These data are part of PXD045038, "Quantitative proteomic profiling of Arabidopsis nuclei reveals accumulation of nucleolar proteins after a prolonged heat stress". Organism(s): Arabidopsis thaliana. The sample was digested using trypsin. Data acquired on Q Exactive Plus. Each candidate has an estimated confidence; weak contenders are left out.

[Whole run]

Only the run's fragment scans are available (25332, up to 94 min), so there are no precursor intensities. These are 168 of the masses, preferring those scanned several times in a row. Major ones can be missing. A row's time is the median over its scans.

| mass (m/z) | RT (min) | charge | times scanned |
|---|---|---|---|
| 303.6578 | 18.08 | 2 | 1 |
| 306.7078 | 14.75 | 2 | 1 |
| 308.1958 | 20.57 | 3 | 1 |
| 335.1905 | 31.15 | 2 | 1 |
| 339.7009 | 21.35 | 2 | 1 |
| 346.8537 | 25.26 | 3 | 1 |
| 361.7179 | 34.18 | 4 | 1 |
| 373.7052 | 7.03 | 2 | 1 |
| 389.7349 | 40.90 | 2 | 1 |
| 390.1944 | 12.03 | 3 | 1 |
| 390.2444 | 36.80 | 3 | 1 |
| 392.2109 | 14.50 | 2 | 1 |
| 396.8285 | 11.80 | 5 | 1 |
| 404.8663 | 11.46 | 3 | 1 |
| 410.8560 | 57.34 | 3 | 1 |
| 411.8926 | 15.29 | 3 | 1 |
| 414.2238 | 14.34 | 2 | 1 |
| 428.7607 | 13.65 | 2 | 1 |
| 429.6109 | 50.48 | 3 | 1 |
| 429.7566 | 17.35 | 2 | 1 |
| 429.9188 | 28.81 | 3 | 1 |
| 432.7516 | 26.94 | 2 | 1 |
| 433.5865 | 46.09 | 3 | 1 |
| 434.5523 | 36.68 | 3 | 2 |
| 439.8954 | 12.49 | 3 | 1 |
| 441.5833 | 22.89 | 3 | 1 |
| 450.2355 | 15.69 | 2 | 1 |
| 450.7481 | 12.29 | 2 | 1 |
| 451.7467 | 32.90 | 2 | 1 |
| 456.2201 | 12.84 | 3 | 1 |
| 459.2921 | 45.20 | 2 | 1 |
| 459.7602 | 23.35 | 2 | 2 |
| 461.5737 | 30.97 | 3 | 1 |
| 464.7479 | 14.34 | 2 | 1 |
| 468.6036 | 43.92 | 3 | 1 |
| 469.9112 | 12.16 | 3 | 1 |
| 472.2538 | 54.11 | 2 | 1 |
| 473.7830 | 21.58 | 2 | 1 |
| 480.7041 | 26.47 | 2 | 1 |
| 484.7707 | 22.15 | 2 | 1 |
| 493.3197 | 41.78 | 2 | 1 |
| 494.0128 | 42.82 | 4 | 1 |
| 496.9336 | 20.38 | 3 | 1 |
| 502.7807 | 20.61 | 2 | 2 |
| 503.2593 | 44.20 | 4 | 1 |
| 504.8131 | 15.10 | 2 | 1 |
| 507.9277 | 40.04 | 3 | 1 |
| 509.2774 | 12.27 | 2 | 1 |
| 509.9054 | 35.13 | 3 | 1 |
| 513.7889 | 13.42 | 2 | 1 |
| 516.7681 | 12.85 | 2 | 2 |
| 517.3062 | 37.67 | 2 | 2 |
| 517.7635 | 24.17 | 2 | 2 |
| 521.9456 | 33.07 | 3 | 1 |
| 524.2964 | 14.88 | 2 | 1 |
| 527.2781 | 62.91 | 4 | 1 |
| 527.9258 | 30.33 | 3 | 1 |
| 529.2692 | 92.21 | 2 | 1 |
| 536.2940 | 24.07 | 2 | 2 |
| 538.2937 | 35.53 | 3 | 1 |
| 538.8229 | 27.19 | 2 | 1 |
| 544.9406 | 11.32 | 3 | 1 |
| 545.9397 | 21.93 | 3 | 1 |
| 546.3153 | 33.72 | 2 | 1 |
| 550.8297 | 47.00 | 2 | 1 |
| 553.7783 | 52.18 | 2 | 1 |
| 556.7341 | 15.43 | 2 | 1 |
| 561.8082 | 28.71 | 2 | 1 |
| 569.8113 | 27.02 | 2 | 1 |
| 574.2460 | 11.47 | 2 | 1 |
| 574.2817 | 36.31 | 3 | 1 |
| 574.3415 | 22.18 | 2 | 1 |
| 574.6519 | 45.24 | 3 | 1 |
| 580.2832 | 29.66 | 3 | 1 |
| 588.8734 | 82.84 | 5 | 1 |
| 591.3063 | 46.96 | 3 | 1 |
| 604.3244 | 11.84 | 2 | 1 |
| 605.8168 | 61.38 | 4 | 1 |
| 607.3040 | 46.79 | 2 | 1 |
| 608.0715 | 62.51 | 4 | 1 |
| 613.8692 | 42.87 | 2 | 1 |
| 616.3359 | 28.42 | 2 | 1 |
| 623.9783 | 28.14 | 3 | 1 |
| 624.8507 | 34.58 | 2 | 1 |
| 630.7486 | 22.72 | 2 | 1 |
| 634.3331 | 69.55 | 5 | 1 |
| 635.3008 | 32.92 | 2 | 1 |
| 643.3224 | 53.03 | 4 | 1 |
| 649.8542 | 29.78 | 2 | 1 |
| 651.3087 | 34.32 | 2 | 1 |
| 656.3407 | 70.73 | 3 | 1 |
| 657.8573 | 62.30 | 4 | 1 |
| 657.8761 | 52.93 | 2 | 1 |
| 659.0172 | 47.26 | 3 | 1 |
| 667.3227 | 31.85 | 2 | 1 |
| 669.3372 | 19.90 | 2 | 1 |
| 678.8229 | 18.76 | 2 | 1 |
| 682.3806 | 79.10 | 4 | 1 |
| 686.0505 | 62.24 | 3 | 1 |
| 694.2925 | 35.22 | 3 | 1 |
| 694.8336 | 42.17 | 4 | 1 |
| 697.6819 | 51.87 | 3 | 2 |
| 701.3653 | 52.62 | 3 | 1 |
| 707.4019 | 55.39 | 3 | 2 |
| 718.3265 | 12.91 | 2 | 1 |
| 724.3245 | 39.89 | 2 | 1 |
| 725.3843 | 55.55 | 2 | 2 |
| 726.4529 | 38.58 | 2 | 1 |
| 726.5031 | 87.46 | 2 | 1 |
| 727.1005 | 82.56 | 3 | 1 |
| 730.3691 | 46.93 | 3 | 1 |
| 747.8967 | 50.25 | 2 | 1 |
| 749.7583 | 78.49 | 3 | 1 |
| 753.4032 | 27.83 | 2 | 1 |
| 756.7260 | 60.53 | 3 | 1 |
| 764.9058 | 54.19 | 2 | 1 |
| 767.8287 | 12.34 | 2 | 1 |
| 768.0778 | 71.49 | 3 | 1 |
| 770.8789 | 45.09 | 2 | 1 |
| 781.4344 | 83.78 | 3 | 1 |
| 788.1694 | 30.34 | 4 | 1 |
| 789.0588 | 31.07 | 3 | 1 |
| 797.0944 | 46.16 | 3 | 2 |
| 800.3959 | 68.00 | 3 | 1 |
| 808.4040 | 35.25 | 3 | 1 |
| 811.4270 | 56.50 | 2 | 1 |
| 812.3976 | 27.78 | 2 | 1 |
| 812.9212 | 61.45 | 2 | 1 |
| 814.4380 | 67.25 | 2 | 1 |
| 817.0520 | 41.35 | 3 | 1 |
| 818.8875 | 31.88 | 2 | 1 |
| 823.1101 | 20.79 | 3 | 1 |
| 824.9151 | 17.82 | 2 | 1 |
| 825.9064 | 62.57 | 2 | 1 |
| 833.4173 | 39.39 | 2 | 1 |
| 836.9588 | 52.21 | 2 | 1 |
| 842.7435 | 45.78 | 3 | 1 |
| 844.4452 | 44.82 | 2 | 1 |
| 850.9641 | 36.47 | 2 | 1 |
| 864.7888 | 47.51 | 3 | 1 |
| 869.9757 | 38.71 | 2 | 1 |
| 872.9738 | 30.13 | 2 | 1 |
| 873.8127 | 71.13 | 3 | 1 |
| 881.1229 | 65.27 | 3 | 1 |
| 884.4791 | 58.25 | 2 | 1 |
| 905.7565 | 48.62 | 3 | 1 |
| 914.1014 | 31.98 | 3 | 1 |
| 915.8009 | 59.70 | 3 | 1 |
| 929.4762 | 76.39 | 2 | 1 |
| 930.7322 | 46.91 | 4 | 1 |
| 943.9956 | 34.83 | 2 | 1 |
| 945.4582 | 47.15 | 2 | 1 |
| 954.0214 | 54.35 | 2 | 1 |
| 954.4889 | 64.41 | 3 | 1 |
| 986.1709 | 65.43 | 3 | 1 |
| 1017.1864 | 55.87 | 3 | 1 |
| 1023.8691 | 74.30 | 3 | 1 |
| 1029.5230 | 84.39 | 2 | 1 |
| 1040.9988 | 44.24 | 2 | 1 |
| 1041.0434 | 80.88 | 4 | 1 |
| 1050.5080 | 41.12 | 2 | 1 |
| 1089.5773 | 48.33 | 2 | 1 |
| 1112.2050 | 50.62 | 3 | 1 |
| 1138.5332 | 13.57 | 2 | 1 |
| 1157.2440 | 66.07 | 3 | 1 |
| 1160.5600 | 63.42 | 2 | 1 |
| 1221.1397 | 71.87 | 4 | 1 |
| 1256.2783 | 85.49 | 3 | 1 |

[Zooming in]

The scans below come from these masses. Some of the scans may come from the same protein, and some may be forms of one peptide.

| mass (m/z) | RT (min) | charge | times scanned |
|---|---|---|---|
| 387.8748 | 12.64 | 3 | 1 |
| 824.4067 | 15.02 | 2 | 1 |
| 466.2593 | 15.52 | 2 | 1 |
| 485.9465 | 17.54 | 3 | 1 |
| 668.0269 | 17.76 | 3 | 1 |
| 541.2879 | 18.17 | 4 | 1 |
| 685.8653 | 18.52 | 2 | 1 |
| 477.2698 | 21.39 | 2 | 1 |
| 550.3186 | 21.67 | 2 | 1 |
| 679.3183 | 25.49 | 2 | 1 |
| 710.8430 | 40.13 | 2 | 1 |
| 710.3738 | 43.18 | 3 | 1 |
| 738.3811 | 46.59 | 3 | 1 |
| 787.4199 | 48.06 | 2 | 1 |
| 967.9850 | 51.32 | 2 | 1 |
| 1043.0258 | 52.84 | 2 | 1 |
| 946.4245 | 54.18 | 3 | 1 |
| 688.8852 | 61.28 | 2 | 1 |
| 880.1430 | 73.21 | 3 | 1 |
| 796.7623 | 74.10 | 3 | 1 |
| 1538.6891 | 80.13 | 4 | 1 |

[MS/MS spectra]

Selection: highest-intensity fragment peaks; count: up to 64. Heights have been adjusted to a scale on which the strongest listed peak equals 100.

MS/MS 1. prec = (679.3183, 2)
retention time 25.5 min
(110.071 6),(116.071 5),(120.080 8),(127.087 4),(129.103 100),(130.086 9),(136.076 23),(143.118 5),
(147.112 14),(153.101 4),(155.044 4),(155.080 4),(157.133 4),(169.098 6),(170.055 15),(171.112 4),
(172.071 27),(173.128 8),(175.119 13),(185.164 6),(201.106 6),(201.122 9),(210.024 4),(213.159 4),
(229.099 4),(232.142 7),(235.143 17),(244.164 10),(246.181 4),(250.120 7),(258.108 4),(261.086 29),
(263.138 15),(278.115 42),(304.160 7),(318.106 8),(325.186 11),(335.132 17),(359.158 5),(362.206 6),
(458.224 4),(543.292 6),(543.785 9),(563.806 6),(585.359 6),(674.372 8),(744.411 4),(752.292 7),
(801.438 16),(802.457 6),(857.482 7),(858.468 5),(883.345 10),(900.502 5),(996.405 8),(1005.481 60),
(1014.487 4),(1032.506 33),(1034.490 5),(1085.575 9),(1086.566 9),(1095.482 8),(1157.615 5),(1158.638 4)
Peptide: YVVLMC[Carbamidomethyl]SDQSR
How sure: probable, 90%
Close rivals: none
Source protein: Beta-fructofuranosidase, insoluble isoenzyme CWINV1 (CWINV1, Q43866) (or a close relative)
Annotation: 175.119 = y1+; 752.292 = y6+; 883.345 = y7+; 996.405 = y8+; 1095.482 = y9+; 263.138 = b2+; 362.206 = b3+; 235.143 = a2+; 136.076 = Imm-Y

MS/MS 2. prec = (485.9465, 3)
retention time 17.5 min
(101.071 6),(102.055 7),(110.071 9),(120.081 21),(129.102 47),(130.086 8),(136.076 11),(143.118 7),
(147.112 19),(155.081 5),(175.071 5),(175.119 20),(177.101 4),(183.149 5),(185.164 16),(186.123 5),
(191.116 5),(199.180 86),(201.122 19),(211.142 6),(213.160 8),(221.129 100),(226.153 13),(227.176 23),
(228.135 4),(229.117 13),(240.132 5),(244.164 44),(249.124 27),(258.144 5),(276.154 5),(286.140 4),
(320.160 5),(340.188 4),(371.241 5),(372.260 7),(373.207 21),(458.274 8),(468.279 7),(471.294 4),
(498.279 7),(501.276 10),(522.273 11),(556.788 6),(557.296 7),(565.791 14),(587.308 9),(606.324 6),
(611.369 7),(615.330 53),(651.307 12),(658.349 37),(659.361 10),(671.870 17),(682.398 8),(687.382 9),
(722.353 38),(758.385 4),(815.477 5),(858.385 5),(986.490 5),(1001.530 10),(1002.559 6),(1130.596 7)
Peptide: IIVEGEKWEKPK
How sure: secure, 99%
Close rivals: none
Source protein: Peptidyl-prolyl cis-trans isomerase FKBP65 (FKBP65, Q9FJL3)
Annotation: 147.112 = y1+; 244.164 = y2+; 372.260 = y3+; 687.382 = y5+; 815.477 = y6+; 1001.530 = y8+; 501.276 = y8++; 1130.596 = y9+; 565.791 = y9++; 615.330 = y10++; 671.870 = y11++; 227.176 = b2+; 129.102 = y1-H2O+; 130.086 = y1-NH3+; 226.153 = y2-H2O+; 556.788 = y9-H2O++; 606.324 = y10-H2O++; 199.180 = a2+; 286.140 = internal VEG; 102.055 = Imm-E

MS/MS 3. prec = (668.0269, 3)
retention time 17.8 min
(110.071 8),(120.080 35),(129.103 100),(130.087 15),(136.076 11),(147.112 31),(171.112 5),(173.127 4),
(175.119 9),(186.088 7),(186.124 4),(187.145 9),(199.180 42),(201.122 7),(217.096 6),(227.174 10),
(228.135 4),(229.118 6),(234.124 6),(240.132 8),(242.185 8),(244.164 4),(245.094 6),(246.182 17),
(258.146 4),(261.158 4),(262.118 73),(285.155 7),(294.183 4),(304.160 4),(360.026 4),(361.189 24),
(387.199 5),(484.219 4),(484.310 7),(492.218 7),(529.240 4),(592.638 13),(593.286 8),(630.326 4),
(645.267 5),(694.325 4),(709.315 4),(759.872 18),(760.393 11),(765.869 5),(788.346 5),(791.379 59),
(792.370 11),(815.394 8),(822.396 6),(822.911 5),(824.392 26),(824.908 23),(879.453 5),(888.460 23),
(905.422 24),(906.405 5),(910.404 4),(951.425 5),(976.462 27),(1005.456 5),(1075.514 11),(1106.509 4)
Peptide: ILKEGEGYERPNEGAIVK
How sure: probable, 90%
Close rivals: none
Source protein: Peptidyl-prolyl cis-trans isomerase FKBP65 (FKBP65, Q9FJL3)
Annotation: 147.112 = y1+; 246.182 = y2+; 244.164 = y5++; 759.872 = y14++; 824.392 = y15++; 888.460 = y16++; 630.326 = y17+++; 227.174 = b2+; 484.310 = b4+; 822.396 = b15++; 129.103 = y1-H2O+; 130.087 = y1-NH3+; 815.394 = y15-H2O++; 879.453 = y16-H2O++; 199.180 = a2+; 136.076 = Imm-Y

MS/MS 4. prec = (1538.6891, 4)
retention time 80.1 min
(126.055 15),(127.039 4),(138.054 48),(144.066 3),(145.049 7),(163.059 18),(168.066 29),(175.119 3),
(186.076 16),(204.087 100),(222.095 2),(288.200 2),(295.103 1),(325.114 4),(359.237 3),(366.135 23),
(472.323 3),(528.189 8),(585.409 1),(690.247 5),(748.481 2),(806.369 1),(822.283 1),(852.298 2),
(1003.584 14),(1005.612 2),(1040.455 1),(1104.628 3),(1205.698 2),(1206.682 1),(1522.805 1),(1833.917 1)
Peptide: no confident match

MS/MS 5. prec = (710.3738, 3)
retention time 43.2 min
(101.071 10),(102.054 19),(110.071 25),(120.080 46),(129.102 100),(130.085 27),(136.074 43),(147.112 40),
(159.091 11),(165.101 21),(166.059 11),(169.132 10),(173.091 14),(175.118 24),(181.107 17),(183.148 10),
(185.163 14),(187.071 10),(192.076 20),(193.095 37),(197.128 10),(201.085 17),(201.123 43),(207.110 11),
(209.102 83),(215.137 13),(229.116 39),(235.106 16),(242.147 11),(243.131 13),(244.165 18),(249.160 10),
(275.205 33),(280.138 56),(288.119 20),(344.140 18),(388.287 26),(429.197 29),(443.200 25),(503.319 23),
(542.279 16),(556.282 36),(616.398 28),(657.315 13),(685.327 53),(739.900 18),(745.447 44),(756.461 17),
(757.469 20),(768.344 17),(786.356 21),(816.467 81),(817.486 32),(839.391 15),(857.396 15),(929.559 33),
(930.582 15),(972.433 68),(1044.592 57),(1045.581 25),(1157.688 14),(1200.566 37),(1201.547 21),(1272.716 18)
Peptide: AHAYLETADLDLAELDIKK
How sure: secure, 99%
Close rivals: none
Source protein: Peptidyl-prolyl cis-trans isomerase FKBP65 (FKBP65, Q9FJL3)
Annotation: 147.112 = y1+; 275.205 = y2+; 388.287 = y3+; 503.319 = y4+; 616.398 = y5+; 745.447 = y6+; 816.467 = y7+; 929.559 = y8+; 1044.592 = y9+; 1157.688 = y10+; 1272.716 = y11+; 209.102 = b2+; 280.138 = b3+; 443.200 = b4+; 556.282 = b5+; 685.327 = b6+; 857.396 = b8+; 972.433 = b9+; 1200.566 = b11+; 657.315 = b12++; 129.102 = y1-H2O+; 130.085 = y1-NH3+; 839.391 = b8-H2O+; 181.107 = a2+; 173.091 = internal TA; 187.071 = internal AD; 201.085 = internal AE; 201.123 = internal DL-CO; 207.110 = internal AY-CO; 215.137 = internal LE-CO; 229.116 = internal DL; 235.106 = internal AY; 243.131 = internal LE; 288.119 = internal TAD; 344.140 = internal DLD; 429.197 = internal DLAE; 102.054 = Imm-E; 110.071 = Imm-H; 136.074 = Imm-Y

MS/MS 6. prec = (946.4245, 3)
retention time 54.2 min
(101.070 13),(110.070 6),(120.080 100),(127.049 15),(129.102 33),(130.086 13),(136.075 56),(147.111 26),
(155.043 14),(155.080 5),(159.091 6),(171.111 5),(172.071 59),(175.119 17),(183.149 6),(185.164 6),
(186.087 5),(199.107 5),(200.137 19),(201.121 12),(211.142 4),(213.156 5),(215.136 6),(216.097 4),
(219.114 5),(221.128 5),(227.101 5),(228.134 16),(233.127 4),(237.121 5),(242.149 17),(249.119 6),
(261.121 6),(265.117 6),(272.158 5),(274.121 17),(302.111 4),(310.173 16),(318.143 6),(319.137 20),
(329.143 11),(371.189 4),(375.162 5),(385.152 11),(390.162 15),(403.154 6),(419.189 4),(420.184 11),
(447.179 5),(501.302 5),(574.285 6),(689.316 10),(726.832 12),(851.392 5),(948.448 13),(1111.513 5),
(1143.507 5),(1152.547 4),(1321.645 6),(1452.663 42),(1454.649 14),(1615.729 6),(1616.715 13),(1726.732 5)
Peptide: GNFTDGPYEIQYPEDFFKDTYYK
How sure: secure, 99%
Close rivals: none
Source protein: hypothetical protein (AT9943_LOCUS730, A0A7G2DS93)
Annotation: 147.111 = y1+; 310.173 = y2+; 237.121 = y3++; 574.285 = y4+; 689.316 = y5+; 1452.663 = y11+; 726.832 = y11++; 1615.729 = y12+; 172.071 = b2+; 319.137 = b3+; 420.184 = b4+; 1726.732 = b15+; 129.102 = y1-H2O+; 130.086 = y1-NH3+; 1143.507 = y18-NH3++; 155.043 = b2-NH3+; 302.111 = b3-NH3+; 403.154 = b4-NH3+; 155.080 = internal GP; 199.107 = internal PE-CO; 221.128 = internal FT-CO; 227.101 = internal PE; 233.127 = internal PY-CO; 242.149 = internal IQ; 249.119 = internal FT; 261.121 = internal PY; 265.117 = internal TY; 318.143 = internal GPY; 371.189 = internal EIQ; 390.162 = internal PYE; 101.070 = Imm-Q; 120.080 = Imm-F; 136.075 = Imm-Y

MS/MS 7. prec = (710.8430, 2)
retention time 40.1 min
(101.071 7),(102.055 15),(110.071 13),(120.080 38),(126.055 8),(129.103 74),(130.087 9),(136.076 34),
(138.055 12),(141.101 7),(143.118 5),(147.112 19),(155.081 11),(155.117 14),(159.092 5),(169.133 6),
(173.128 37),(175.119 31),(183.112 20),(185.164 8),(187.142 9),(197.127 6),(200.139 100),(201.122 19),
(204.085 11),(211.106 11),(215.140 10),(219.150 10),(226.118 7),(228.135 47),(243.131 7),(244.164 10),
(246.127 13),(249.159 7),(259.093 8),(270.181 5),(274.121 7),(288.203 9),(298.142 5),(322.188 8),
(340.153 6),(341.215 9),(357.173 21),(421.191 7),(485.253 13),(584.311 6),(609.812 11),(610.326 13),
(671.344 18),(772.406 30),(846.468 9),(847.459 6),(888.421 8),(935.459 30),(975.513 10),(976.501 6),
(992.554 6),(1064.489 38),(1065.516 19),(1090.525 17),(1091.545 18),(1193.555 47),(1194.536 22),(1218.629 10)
Peptide: NLEEYTSVYFR
How sure: secure, 99%
Close rivals: none
Source protein: Beta-fructofuranosidase, insoluble isoenzyme CWINV1 (CWINV1, Q43866)
Annotation: 175.119 = y1+; 322.188 = y2+; 485.253 = y3+; 584.311 = y4+; 671.344 = y5+; 772.406 = y6+; 935.459 = y7+; 1064.489 = y8+; 1193.555 = y9+; 228.135 = b2+; 357.173 = b3+; 211.106 = b2-NH3+; 340.153 = b3-NH3+; 200.139 = a2+; 259.093 = internal EE; 102.055 = Imm-E; 120.080 = Imm-F; 136.076 = Imm-Y

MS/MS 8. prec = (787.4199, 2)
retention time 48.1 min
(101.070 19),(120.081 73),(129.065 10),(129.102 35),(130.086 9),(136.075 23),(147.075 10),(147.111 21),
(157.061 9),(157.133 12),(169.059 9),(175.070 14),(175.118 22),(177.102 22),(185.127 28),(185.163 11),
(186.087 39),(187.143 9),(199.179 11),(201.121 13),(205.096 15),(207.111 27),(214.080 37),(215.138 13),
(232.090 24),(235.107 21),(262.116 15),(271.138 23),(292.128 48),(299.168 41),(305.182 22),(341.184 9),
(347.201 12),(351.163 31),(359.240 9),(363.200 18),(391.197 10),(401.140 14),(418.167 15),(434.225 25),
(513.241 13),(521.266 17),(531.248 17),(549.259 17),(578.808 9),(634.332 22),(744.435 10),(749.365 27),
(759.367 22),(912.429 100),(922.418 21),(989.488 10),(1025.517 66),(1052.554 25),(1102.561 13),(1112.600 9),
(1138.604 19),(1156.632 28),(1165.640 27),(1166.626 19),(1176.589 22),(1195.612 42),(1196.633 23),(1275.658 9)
Peptide: no confident match
Part of the spectrum fits: SSGFGLIYDTVESAK/2 at m/z 787.39, with 147.111 = y1+; 175.070 = b2+; 305.182 = y3+; 434.225 = y4+; 749.365 = y7+; 912.429 = y8+; 1025.517 = y9+; 1138.604 = y10+

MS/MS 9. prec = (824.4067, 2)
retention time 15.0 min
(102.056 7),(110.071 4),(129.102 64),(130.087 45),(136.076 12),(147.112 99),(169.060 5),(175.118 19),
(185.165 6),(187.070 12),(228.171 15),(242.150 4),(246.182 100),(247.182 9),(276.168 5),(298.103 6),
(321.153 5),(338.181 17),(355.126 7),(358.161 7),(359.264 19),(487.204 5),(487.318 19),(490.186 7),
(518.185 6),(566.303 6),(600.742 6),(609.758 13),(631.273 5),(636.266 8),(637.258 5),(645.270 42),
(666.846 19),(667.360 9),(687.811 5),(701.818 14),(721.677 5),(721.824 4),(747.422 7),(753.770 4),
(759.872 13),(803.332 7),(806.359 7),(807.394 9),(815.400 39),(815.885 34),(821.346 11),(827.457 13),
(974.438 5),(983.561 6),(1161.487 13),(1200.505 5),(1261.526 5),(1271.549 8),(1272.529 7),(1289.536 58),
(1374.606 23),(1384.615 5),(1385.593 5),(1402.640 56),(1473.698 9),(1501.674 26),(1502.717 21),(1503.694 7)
Against scan 3, this peptide measures about 354.26 Da lighter. Shared peaks include that scan's y1+, y2+ and y14++. Moved by the same mass, divided by the ion's charge: that scan's b15++ to 645.270 (b12++ here).
Peptide: EGEGYERPNEGAIVK
How sure: secure, 99%
Close rivals: none
Source protein: Peptidyl-prolyl cis-trans isomerase FKBP65 (FKBP65, Q9FJL3)
Annotation: 147.112 = y1+; 246.182 = y2+; 359.264 = y3+; 487.318 = y5+; 827.457 = y8+; 983.561 = y9+; 666.846 = y12++; 759.872 = y14++; 187.070 = b2+; 821.346 = b7+; 1161.487 = b10+; 609.758 = b11++; 1289.536 = b12+; 645.270 = b12++; 1402.640 = b13+; 701.818 = b13++; 1501.674 = b14+; 129.102 = y1-H2O+; 130.087 = y1-NH3+; 228.171 = y2-H2O+; 169.060 = b2-H2O+; 298.103 = b3-H2O+; 355.126 = b4-H2O+; 518.185 = b5-H2O+; 803.332 = b7-H2O+; 1200.505 = b11-H2O+; 600.742 = b11-H2O++; 1271.549 = b12-H2O+; 1272.529 = b12-NH3+; 636.266 = b12-H2O++; 1384.615 = b13-H2O+; 1385.593 = b13-NH3+; 102.056 = a1+; 1473.698 = a14+; 815.400 = precursor-H2O++; 815.885 = precursor-NH3++; 242.150 = internal GAI; 136.076 = Imm-Y

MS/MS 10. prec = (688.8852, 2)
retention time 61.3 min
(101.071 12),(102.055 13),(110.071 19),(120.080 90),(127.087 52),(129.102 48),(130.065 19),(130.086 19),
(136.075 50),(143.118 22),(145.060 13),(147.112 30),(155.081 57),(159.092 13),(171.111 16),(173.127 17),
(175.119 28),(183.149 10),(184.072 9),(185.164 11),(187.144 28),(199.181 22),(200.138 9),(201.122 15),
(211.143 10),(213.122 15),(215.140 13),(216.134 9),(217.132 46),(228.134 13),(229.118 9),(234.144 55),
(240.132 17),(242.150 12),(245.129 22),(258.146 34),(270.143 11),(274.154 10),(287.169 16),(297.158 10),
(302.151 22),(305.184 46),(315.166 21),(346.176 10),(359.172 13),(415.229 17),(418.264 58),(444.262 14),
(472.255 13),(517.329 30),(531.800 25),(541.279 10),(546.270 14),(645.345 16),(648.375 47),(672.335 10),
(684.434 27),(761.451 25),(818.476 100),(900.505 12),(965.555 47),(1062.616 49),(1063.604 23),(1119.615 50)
Peptide: SGLGPFGLMVLASK
How sure: secure, 99%
Close rivals: none
Source protein: Beta-fructofuranosidase, insoluble isoenzyme CWINV1 (CWINV1, Q43866) (or a close relative)
Annotation: 147.112 = y1+; 234.144 = y2+; 305.184 = y3+; 418.264 = y4+; 517.329 = y5+; 648.375 = y6+; 761.451 = y7+; 818.476 = y8+; 965.555 = y9+; 1062.616 = y10+; 531.800 = y10++; 1119.615 = y11+; 145.060 = b2+; 258.146 = b3+; 315.166 = b4+; 129.102 = y1-H2O+; 130.086 = y1-NH3+; 216.134 = y2-H2O+; 287.169 = y3-H2O+; 240.132 = b3-H2O+; 297.158 = b4-H2O+; 541.279 = b6-H2O+; 127.087 = internal GP-CO; 143.118 = internal GL-CO; 155.081 = internal GP; 171.111 = internal GL; 217.132 = internal PF-CO; 228.134 = internal GLG; 245.129 = internal PF; 302.151 = internal GPF; 359.172 = internal GPFG; 415.229 = internal LGPF; 546.270 = internal PFGLM; 645.345 = internal PFGLMV; 120.080 = Imm-F

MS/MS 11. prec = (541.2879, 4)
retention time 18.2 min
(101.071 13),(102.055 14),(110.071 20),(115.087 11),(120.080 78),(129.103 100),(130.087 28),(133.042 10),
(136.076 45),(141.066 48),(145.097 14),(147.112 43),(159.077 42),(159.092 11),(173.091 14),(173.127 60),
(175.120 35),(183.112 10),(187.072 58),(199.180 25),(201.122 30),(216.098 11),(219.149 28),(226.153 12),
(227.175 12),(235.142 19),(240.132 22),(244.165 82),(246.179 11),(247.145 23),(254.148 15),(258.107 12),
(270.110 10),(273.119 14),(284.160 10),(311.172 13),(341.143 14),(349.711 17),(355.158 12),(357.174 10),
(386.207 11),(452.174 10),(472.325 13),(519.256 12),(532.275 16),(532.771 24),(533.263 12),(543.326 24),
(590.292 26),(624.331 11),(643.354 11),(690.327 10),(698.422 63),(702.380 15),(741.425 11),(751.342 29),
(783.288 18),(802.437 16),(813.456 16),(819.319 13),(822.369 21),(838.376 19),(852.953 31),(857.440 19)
Peptide: ADATVTTVHSHTKDPEAIIR
How sure: probable, 90%
Close rivals: none
Source protein: Bifunctional protein FolD 2 (FOLD2, Q9LHH7)
Annotation: 175.120 = y1+; 472.325 = y4+; 698.422 = y6+; 349.711 = y6++; 813.456 = y7+; 702.380 = y12++; 802.437 = y14++; 852.953 = y15++; 187.072 = b2+; 258.107 = b3+; 341.143 = b4-H2O+; 159.077 = a2+; 102.055 = Imm-E; 110.071 = Imm-H

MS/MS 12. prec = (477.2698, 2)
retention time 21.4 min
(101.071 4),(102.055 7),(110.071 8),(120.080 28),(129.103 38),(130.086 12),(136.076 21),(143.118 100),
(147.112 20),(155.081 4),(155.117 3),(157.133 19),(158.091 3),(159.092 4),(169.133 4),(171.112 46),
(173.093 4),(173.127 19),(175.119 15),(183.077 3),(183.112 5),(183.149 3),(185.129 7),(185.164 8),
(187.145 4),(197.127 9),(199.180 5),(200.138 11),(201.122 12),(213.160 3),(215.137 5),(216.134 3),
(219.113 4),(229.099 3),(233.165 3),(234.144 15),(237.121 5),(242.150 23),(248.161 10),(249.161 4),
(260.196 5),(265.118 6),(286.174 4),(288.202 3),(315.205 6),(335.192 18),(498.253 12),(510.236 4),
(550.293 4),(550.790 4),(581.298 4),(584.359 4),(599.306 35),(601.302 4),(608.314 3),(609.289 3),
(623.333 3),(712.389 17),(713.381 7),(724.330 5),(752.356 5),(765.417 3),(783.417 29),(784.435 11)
Peptide: GLAITYTSK
How sure: secure, 99%
Close rivals: none
Source protein: Beta-fructofuranosidase, insoluble isoenzyme CWINV1 (CWINV1, Q43866)
Annotation: 147.112 = y1+; 234.144 = y2+; 335.192 = y3+; 498.253 = y4+; 599.306 = y5+; 712.389 = y6+; 783.417 = y7+; 171.112 = b2+; 242.150 = b3+; 129.103 = y1-H2O+; 130.086 = y1-NH3+; 216.134 = y2-H2O+; 581.298 = y5-H2O+; 765.417 = y7-H2O+; 143.118 = a2+; 157.133 = internal LA-CO; 185.129 = internal LA; 187.145 = internal IT-CO; 197.127 = internal IT-H2O; 215.137 = internal IT; 237.121 = internal TY-CO; 265.118 = internal TY; 286.174 = internal AIT; 136.076 = Imm-Y

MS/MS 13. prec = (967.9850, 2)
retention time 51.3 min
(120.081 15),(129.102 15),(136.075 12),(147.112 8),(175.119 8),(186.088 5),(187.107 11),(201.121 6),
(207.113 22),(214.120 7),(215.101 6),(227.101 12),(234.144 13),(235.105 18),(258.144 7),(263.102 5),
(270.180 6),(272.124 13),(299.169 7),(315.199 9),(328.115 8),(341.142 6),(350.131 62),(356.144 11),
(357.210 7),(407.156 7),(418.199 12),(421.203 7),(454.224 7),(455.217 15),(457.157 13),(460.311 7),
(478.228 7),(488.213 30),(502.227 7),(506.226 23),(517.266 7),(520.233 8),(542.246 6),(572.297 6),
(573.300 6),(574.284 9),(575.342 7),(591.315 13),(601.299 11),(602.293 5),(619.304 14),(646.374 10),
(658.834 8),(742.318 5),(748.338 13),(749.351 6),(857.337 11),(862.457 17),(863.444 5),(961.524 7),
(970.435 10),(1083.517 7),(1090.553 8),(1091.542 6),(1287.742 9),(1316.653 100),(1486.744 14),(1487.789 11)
Peptide: SFDVGLPEEVSEADLISK
How sure: secure, 99%
Close rivals: none
Source protein: Bifunctional protein FolD 2 (FOLD2, Q9LHH7)
Annotation: 147.112 = y1+; 234.144 = y2+; 460.311 = y4+; 575.342 = y5+; 646.374 = y6+; 862.457 = y8+; 961.524 = y9+; 1090.553 = y10+; 1316.653 = y12+; 658.834 = y12++; 1486.744 = y14+; 235.105 = b2+; 350.131 = b3+; 506.226 = b5+; 619.304 = b6+; 129.102 = y1-H2O+; 488.213 = b5-H2O+; 601.299 = b6-H2O+; 207.113 = a2+; 478.228 = a5+; 187.107 = internal VS; 201.121 = internal IS; 215.101 = internal DV; 227.101 = internal PE; 263.102 = internal FD; 270.180 = internal VGL; 272.124 = internal DVG; 356.144 = internal PEE; 542.246 = internal PEEVS; 120.081 = Imm-F

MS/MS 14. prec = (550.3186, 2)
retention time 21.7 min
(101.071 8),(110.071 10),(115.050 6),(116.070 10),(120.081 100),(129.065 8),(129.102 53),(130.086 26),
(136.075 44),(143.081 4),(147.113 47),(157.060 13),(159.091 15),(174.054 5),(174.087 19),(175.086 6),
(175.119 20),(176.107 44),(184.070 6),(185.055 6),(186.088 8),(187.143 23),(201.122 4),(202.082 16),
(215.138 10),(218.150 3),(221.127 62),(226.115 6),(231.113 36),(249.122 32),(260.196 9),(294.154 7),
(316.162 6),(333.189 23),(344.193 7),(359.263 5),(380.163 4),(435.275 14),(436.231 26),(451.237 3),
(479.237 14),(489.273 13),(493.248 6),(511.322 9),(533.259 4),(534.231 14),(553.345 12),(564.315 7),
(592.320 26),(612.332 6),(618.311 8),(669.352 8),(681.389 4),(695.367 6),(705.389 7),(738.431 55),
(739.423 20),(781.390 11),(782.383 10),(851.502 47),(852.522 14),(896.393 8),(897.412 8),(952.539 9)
Peptide: FTLGQGHVIK
How sure: secure, 99%
Close rivals: none
Source protein: Peptidyl-prolyl cis-trans isomerase FKBP65 (FKBP65, Q9FJL3)
Annotation: 147.113 = y1+; 260.196 = y2+; 359.263 = y3+; 553.345 = y5+; 738.431 = y7+; 851.502 = y8+; 952.539 = y9+; 249.122 = b2+; 129.102 = y1-H2O+; 130.086 = y1-NH3+; 231.113 = b2-H2O+; 344.193 = b3-H2O+; 221.127 = a2+; 186.088 = internal GQ; 187.143 = internal TL-CO; 215.138 = internal TL; 294.154 = internal GHV; 101.071 = Imm-Q; 110.071 = Imm-H; 120.081 = Imm-F

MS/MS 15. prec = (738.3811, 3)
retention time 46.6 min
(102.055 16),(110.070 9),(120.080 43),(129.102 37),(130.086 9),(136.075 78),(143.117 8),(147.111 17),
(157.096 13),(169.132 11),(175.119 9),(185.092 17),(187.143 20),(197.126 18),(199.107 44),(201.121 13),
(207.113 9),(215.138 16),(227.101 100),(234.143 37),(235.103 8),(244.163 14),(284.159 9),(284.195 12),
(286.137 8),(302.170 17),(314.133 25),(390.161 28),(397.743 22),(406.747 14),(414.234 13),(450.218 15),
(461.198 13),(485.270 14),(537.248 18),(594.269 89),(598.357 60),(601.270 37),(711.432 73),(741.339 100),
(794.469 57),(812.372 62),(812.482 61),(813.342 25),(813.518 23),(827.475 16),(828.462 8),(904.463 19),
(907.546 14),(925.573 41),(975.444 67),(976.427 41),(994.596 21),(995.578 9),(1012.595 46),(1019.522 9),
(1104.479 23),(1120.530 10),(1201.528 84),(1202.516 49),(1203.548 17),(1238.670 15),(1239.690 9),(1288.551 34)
Peptide: KGEVALITISPEYAFGSSESK
How sure: secure, 99%
Close rivals: none
Source protein: Peptidyl-prolyl cis-trans isomerase FKBP65 (FKBP65, Q9FJL3)
Annotation: 147.111 = y1+; 234.143 = y2+; 450.218 = y4+; 537.248 = y5+; 594.269 = y6+; 741.339 = y7+; 812.372 = y8+; 975.444 = y9+; 1104.479 = y10+; 1201.528 = y11+; 601.270 = y11++; 1288.551 = y12+; 414.234 = b4+; 485.270 = b5+; 598.357 = b6+; 711.432 = b7+; 812.482 = b8+; 406.747 = b8++; 925.573 = b9+; 1012.595 = b10+; 1238.670 = b12+; 129.102 = y1-H2O+; 130.086 = y1-NH3+; 199.107 = b4-NH3++; 794.469 = b8-H2O+; 397.743 = b8-H2O++; 907.546 = b9-H2O+; 994.596 = b10-H2O+; 995.578 = b10-NH3+; 157.096 = internal SP-CO; 185.092 = internal SP; 187.143 = internal IT-CO; 197.126 = internal IT-H2O; 201.121 = internal IS; 215.138 = internal IT; 227.101 = internal PE; 284.159 = internal TIS-H2O; 284.195 = internal VAL; 286.137 = internal GEV; 302.170 = internal TIS; 314.133 = internal SPE; 390.161 = internal PEY; 461.198 = internal PEYA; 102.055 = Imm-E; 120.080 = Imm-F; 136.075 = Imm-Y

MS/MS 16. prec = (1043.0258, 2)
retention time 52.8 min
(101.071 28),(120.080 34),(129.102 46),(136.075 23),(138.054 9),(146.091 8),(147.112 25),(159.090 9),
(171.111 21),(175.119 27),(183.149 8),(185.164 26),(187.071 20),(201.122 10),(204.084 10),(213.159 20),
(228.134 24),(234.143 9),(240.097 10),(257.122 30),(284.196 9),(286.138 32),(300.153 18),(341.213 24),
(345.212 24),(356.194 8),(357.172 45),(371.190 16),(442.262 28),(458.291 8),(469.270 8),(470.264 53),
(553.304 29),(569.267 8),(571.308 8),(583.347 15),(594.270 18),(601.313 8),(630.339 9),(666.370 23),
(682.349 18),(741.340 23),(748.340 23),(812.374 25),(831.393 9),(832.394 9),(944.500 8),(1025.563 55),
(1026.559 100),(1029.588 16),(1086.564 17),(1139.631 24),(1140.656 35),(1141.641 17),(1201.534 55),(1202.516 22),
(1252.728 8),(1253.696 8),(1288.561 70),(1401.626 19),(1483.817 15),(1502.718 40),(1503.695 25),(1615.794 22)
Relative to scan 15, this peptide measures about 128.08 Da lighter. The peaks in common include that scan's y1+, y2+, y6+, y7+, y8+, y11+ and y12+. Moved by the same mass: scan 15's b6+ to 470.264 (b5+ here), b7+ to 583.347 (b6+ here).
Peptide: GEVALITISPEYAFGSSESK
How sure: secure, 99%
Close rivals: none
Source protein: Peptidyl-prolyl cis-trans isomerase FKBP65 (FKBP65, Q9FJL3)
Annotation: 147.112 = y1+; 234.143 = y2+; 594.270 = y6+; 741.340 = y7+; 812.374 = y8+; 1201.534 = y11+; 1288.561 = y12+; 1401.626 = y13+; 1502.718 = y14+; 1615.794 = y15+; 187.071 = b2+; 286.138 = b3+; 357.172 = b4+; 470.264 = b5+; 583.347 = b6+; 129.102 = y1-H2O+; 666.370 = b7-H2O+; 442.262 = a5+; 284.196 = internal VAL; 300.153 = internal EVA; 120.080 = Imm-F; 136.075 = Imm-Y

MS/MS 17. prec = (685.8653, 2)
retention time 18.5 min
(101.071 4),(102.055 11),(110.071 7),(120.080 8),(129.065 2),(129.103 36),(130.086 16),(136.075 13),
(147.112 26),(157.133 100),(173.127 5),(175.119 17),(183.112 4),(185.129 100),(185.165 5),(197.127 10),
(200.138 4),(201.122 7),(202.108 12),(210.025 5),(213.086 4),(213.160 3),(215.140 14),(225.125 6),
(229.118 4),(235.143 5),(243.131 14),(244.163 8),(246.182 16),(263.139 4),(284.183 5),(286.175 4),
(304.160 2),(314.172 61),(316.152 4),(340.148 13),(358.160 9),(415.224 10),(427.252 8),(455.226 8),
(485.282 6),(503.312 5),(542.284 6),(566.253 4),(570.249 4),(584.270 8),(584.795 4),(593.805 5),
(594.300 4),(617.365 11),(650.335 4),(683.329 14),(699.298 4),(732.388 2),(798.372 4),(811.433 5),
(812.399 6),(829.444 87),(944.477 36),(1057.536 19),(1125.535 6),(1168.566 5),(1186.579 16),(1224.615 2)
Peptide: ALEIDPDNKEVK
How sure: secure, 99%
Close rivals: none
Source protein: Peptidyl-prolyl cis-trans isomerase FKBP65 (FKBP65, Q9FJL3)
Annotation: 147.112 = y1+; 246.182 = y2+; 503.312 = y4+; 617.365 = y5+; 732.388 = y6+; 829.444 = y7+; 415.224 = y7++; 944.477 = y8+; 1057.536 = y9+; 1186.579 = y10+; 593.805 = y10++; 650.335 = y11++; 185.129 = b2+; 314.172 = b3+; 427.252 = b4+; 542.284 = b5+; 1125.535 = b10+; 1224.615 = b11+; 129.103 = y1-H2O+; 130.086 = y1-NH3+; 811.433 = y7-H2O+; 812.399 = y7-NH3+; 1168.566 = y10-H2O+; 584.795 = y10-H2O++; 157.133 = a2+; 286.175 = a3+; 201.122 = internal ID-CO; 213.086 = internal DP; 229.118 = internal ID; 340.148 = internal EID-H2O; 358.160 = internal EID; 455.226 = internal PDNK; 584.270 = internal PDNKE; 102.055 = Imm-E

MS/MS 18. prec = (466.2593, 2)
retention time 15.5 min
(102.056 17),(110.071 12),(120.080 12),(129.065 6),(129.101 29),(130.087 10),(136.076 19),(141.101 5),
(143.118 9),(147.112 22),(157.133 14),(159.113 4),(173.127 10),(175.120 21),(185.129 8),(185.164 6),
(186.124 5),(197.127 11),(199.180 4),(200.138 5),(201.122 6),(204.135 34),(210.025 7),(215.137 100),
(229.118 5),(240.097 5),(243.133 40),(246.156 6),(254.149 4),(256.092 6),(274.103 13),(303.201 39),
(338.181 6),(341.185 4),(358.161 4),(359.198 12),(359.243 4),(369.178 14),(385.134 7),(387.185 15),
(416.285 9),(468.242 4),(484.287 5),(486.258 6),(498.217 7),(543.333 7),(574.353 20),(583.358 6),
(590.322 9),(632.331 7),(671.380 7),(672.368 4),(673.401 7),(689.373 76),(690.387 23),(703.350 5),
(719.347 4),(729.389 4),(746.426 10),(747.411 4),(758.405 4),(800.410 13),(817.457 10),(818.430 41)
Peptide: LEDGTIVGK
How sure: secure, 99%
Close rivals: none
Source protein: Peptidyl-prolyl cis-trans isomerase FKBP65 (FKBP65, Q9FJL3)
Annotation: 147.112 = y1+; 204.135 = y2+; 303.201 = y3+; 416.285 = y4+; 574.353 = y6+; 818.430 = y8+; 243.133 = b2+; 358.161 = b3+; 129.101 = y1-H2O+; 130.087 = y1-NH3+; 186.124 = y2-H2O+; 800.410 = y8-H2O+; 498.217 = b5-H2O+; 215.137 = a2+; 256.092 = internal DGT-H2O; 274.103 = internal DGT; 387.185 = internal DGTI; 102.056 = Imm-E

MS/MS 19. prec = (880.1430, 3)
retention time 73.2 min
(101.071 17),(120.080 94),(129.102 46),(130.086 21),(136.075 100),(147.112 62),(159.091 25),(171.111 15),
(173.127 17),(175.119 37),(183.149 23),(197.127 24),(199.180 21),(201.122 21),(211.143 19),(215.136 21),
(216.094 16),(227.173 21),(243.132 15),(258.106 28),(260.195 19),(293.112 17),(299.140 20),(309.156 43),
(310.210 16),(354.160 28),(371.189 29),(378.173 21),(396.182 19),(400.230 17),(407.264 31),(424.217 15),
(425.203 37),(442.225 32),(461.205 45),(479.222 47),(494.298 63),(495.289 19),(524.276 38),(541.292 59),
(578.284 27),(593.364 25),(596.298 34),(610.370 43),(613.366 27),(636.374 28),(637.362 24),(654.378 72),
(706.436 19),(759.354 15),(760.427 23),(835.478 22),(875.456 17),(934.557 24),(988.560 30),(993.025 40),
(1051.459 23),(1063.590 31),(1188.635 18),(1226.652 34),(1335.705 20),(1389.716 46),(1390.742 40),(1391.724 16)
Peptide: QELAVIPPNSTVYYEVELVSFIK
How sure: secure, 99%
Close rivals: none
Source protein: Peptidyl-prolyl cis-trans isomerase FKBP65 (FKBP65, Q9FJL3)
Annotation: 147.112 = y1+; 260.195 = y2+; 407.264 = y3+; 494.298 = y4+; 593.364 = y5+; 706.436 = y6+; 835.478 = y7+; 934.557 = y8+; 1063.590 = y9+; 1226.652 = y10+; 1389.716 = y11+; 993.025 = y17++; 258.106 = b2+; 371.189 = b3+; 442.225 = b4+; 541.292 = b5+; 654.378 = b6+; 129.102 = y1-H2O+; 130.086 = y1-NH3+; 354.160 = b3-NH3+; 424.217 = b4-H2O+; 425.203 = b4-NH3+; 524.276 = b5-NH3+; 636.374 = b6-H2O+; 637.362 = b6-NH3+; 101.071 = a1+; 171.111 = internal AV; 173.127 = internal TV-CO; 183.149 = internal IP-CO; 201.122 = internal TV; 211.143 = internal IP; 215.136 = internal EL-CO; 243.132 = internal EL; 293.112 = internal YE; 309.156 = internal PPN; 310.210 = internal VIP; 396.182 = internal PPNS; 596.298 = internal PPNSTV; 120.080 = Imm-F; 136.075 = Imm-Y

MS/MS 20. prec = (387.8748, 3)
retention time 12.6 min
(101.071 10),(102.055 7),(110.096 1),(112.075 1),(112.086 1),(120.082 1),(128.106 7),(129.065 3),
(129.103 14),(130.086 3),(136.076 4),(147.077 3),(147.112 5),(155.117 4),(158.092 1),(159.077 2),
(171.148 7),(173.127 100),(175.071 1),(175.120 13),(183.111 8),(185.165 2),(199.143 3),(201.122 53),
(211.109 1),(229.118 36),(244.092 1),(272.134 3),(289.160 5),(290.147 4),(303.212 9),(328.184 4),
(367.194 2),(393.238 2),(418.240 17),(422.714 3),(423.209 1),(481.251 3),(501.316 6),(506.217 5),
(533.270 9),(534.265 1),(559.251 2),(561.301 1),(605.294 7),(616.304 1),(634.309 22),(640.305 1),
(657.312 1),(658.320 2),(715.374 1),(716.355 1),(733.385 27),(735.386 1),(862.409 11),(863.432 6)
Peptide: TVVEVTDDRK
How sure: secure, 99%
Close rivals: none
Source protein: Peptidyl-prolyl cis-trans isomerase FKBP65 (FKBP65, Q9FJL3)
Annotation: 147.112 = y1+; 303.212 = y2+; 418.240 = y3+; 533.270 = y4+; 634.309 = y5+; 733.385 = y6+; 367.194 = y6++; 862.409 = y7+; 481.251 = y8++; 201.122 = b2+; 129.103 = y1-H2O+; 130.086 = y1-NH3+; 616.304 = y5-H2O+; 715.374 = y6-H2O+; 716.355 = y6-NH3+; 422.714 = y7-H2O++; 423.209 = y7-NH3++; 183.111 = b2-H2O+; 173.127 = a2+; 171.148 = internal VV-CO; 199.143 = internal VV; 211.109 = internal VE-H2O; 229.118 = internal VE; 272.134 = internal DR; 328.184 = internal VVE; 102.055 = Imm-E; 112.086 = Imm-R-NH3

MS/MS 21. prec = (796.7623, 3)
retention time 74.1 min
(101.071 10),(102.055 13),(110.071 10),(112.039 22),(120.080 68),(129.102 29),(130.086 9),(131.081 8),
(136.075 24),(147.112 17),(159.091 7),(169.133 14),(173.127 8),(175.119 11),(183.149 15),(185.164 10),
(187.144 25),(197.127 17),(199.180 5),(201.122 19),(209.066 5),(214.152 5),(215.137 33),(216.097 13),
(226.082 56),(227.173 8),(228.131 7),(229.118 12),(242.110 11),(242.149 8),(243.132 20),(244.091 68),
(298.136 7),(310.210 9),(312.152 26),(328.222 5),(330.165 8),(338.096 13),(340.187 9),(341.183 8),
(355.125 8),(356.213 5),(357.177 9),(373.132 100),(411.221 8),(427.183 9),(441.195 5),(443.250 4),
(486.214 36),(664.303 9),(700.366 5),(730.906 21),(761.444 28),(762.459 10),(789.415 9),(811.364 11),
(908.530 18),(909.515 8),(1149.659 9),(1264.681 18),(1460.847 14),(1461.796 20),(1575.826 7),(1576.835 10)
Peptide: [Acetyl]-SNELLTIDPVDLQFPFELKK
How sure: secure, 99%
Close rivals: none
Source protein: Vesicle-associated protein 1-2 (PVA12, Q9SHC8)
Annotation: 147.112 = y1+; 761.444 = y6+; 1149.659 = y9+; 1264.681 = y10+; 730.906 = y12++; 1575.826 = y13+; 244.091 = b2+; 373.132 = b3+; 486.214 = b4+; 129.102 = y1-H2O+; 130.086 = y1-NH3+; 226.082 = b2-H2O+; 355.125 = b3-H2O+; 102.055 = a1+; 216.097 = a2+; 169.133 = internal PV-CO; 187.144 = internal LT-CO; 197.127 = internal PV; 199.180 = internal LL-CO; 201.122 = internal ID-CO; 214.152 = internal LQ-CO; 215.137 = internal LT; 227.173 = internal LL; 229.118 = internal ID; 242.149 = internal LQ; 243.132 = internal EL; 310.210 = internal LLT-H2O; 312.152 = internal DPV; 328.222 = internal LLT; 330.165 = internal TID; 356.213 = internal ELL; 101.071 = Imm-Q; 120.080 = Imm-F; 1576.835 = y13+ 13C

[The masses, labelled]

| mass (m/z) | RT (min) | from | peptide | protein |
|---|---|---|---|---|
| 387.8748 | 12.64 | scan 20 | TVVEVTDDRK | FKBP65 |
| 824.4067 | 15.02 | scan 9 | EGEGYERPNEGAIVK | FKBP65 |
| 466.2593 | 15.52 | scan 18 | LEDGTIVGK | FKBP65 |
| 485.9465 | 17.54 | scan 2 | IIVEGEKWEKPK | FKBP65 |
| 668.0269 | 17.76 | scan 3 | ILKEGEGYERPNEGAIVK | FKBP65 |
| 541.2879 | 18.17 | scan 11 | ADATVTTVHSHTKDPEAIIR | FOLD2 |
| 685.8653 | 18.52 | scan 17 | ALEIDPDNKEVK | FKBP65 |
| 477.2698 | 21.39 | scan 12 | GLAITYTSK | CWINV1 |
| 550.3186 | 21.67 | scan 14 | FTLGQGHVIK | FKBP65 |
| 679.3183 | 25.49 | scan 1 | YVVLMC[Carbamidomethyl]SDQSR | CWINV1 (or a close relative) |
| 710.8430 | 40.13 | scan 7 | NLEEYTSVYFR | CWINV1 |
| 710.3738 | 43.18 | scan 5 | AHAYLETADLDLAELDIKK | FKBP65 |
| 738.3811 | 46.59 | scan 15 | KGEVALITISPEYAFGSSESK | FKBP65 |
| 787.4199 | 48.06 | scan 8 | unlabelled | - |
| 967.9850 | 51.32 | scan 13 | SFDVGLPEEVSEADLISK | FOLD2 |
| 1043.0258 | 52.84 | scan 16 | GEVALITISPEYAFGSSESK | FKBP65 |
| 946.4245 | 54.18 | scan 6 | GNFTDGPYEIQYPEDFFKDTYYK | hypothetical protein (A0A7G2DS93) |
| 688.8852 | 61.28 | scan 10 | SGLGPFGLMVLASK | CWINV1 (or a close relative) |
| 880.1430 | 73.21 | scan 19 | QELAVIPPNSTVYYEVELVSFIK | FKBP65 |
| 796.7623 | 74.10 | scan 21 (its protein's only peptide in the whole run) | [Acetyl]-SNELLTIDPVDLQFPFELKK | PVA12 (rests on one peptide) |
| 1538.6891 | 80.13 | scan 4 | unlabelled | - |

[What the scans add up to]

- Scans 1, 7, 10 and 12: 4 peptides of Beta-fructofuranosidase, insoluble isoenzyme CWINV1 (CWINV1, Q43866). These scans cover residues 216-224, 451-475 and 486-496 of its 584 residues. 2 of the peptides could also come from a close relative.
- Scans 2, 3, 5, 9, 14, 15, 16, 17, 18, 19 and 20: 11 peptides of Peptidyl-prolyl cis-trans isomerase FKBP65 (FKBP65, Q9FJL3). These scans cover residues 94-103, 168-179, 192-200, 272-281, 286-303, 351-394 and 500-530 of its 578 residues.
- Scans 11 and 13: 2 peptides of Bifunctional protein FolD 2 (FOLD2, Q9LHH7). These scans cover residues 71-88 and 190-209 of its 299 residues.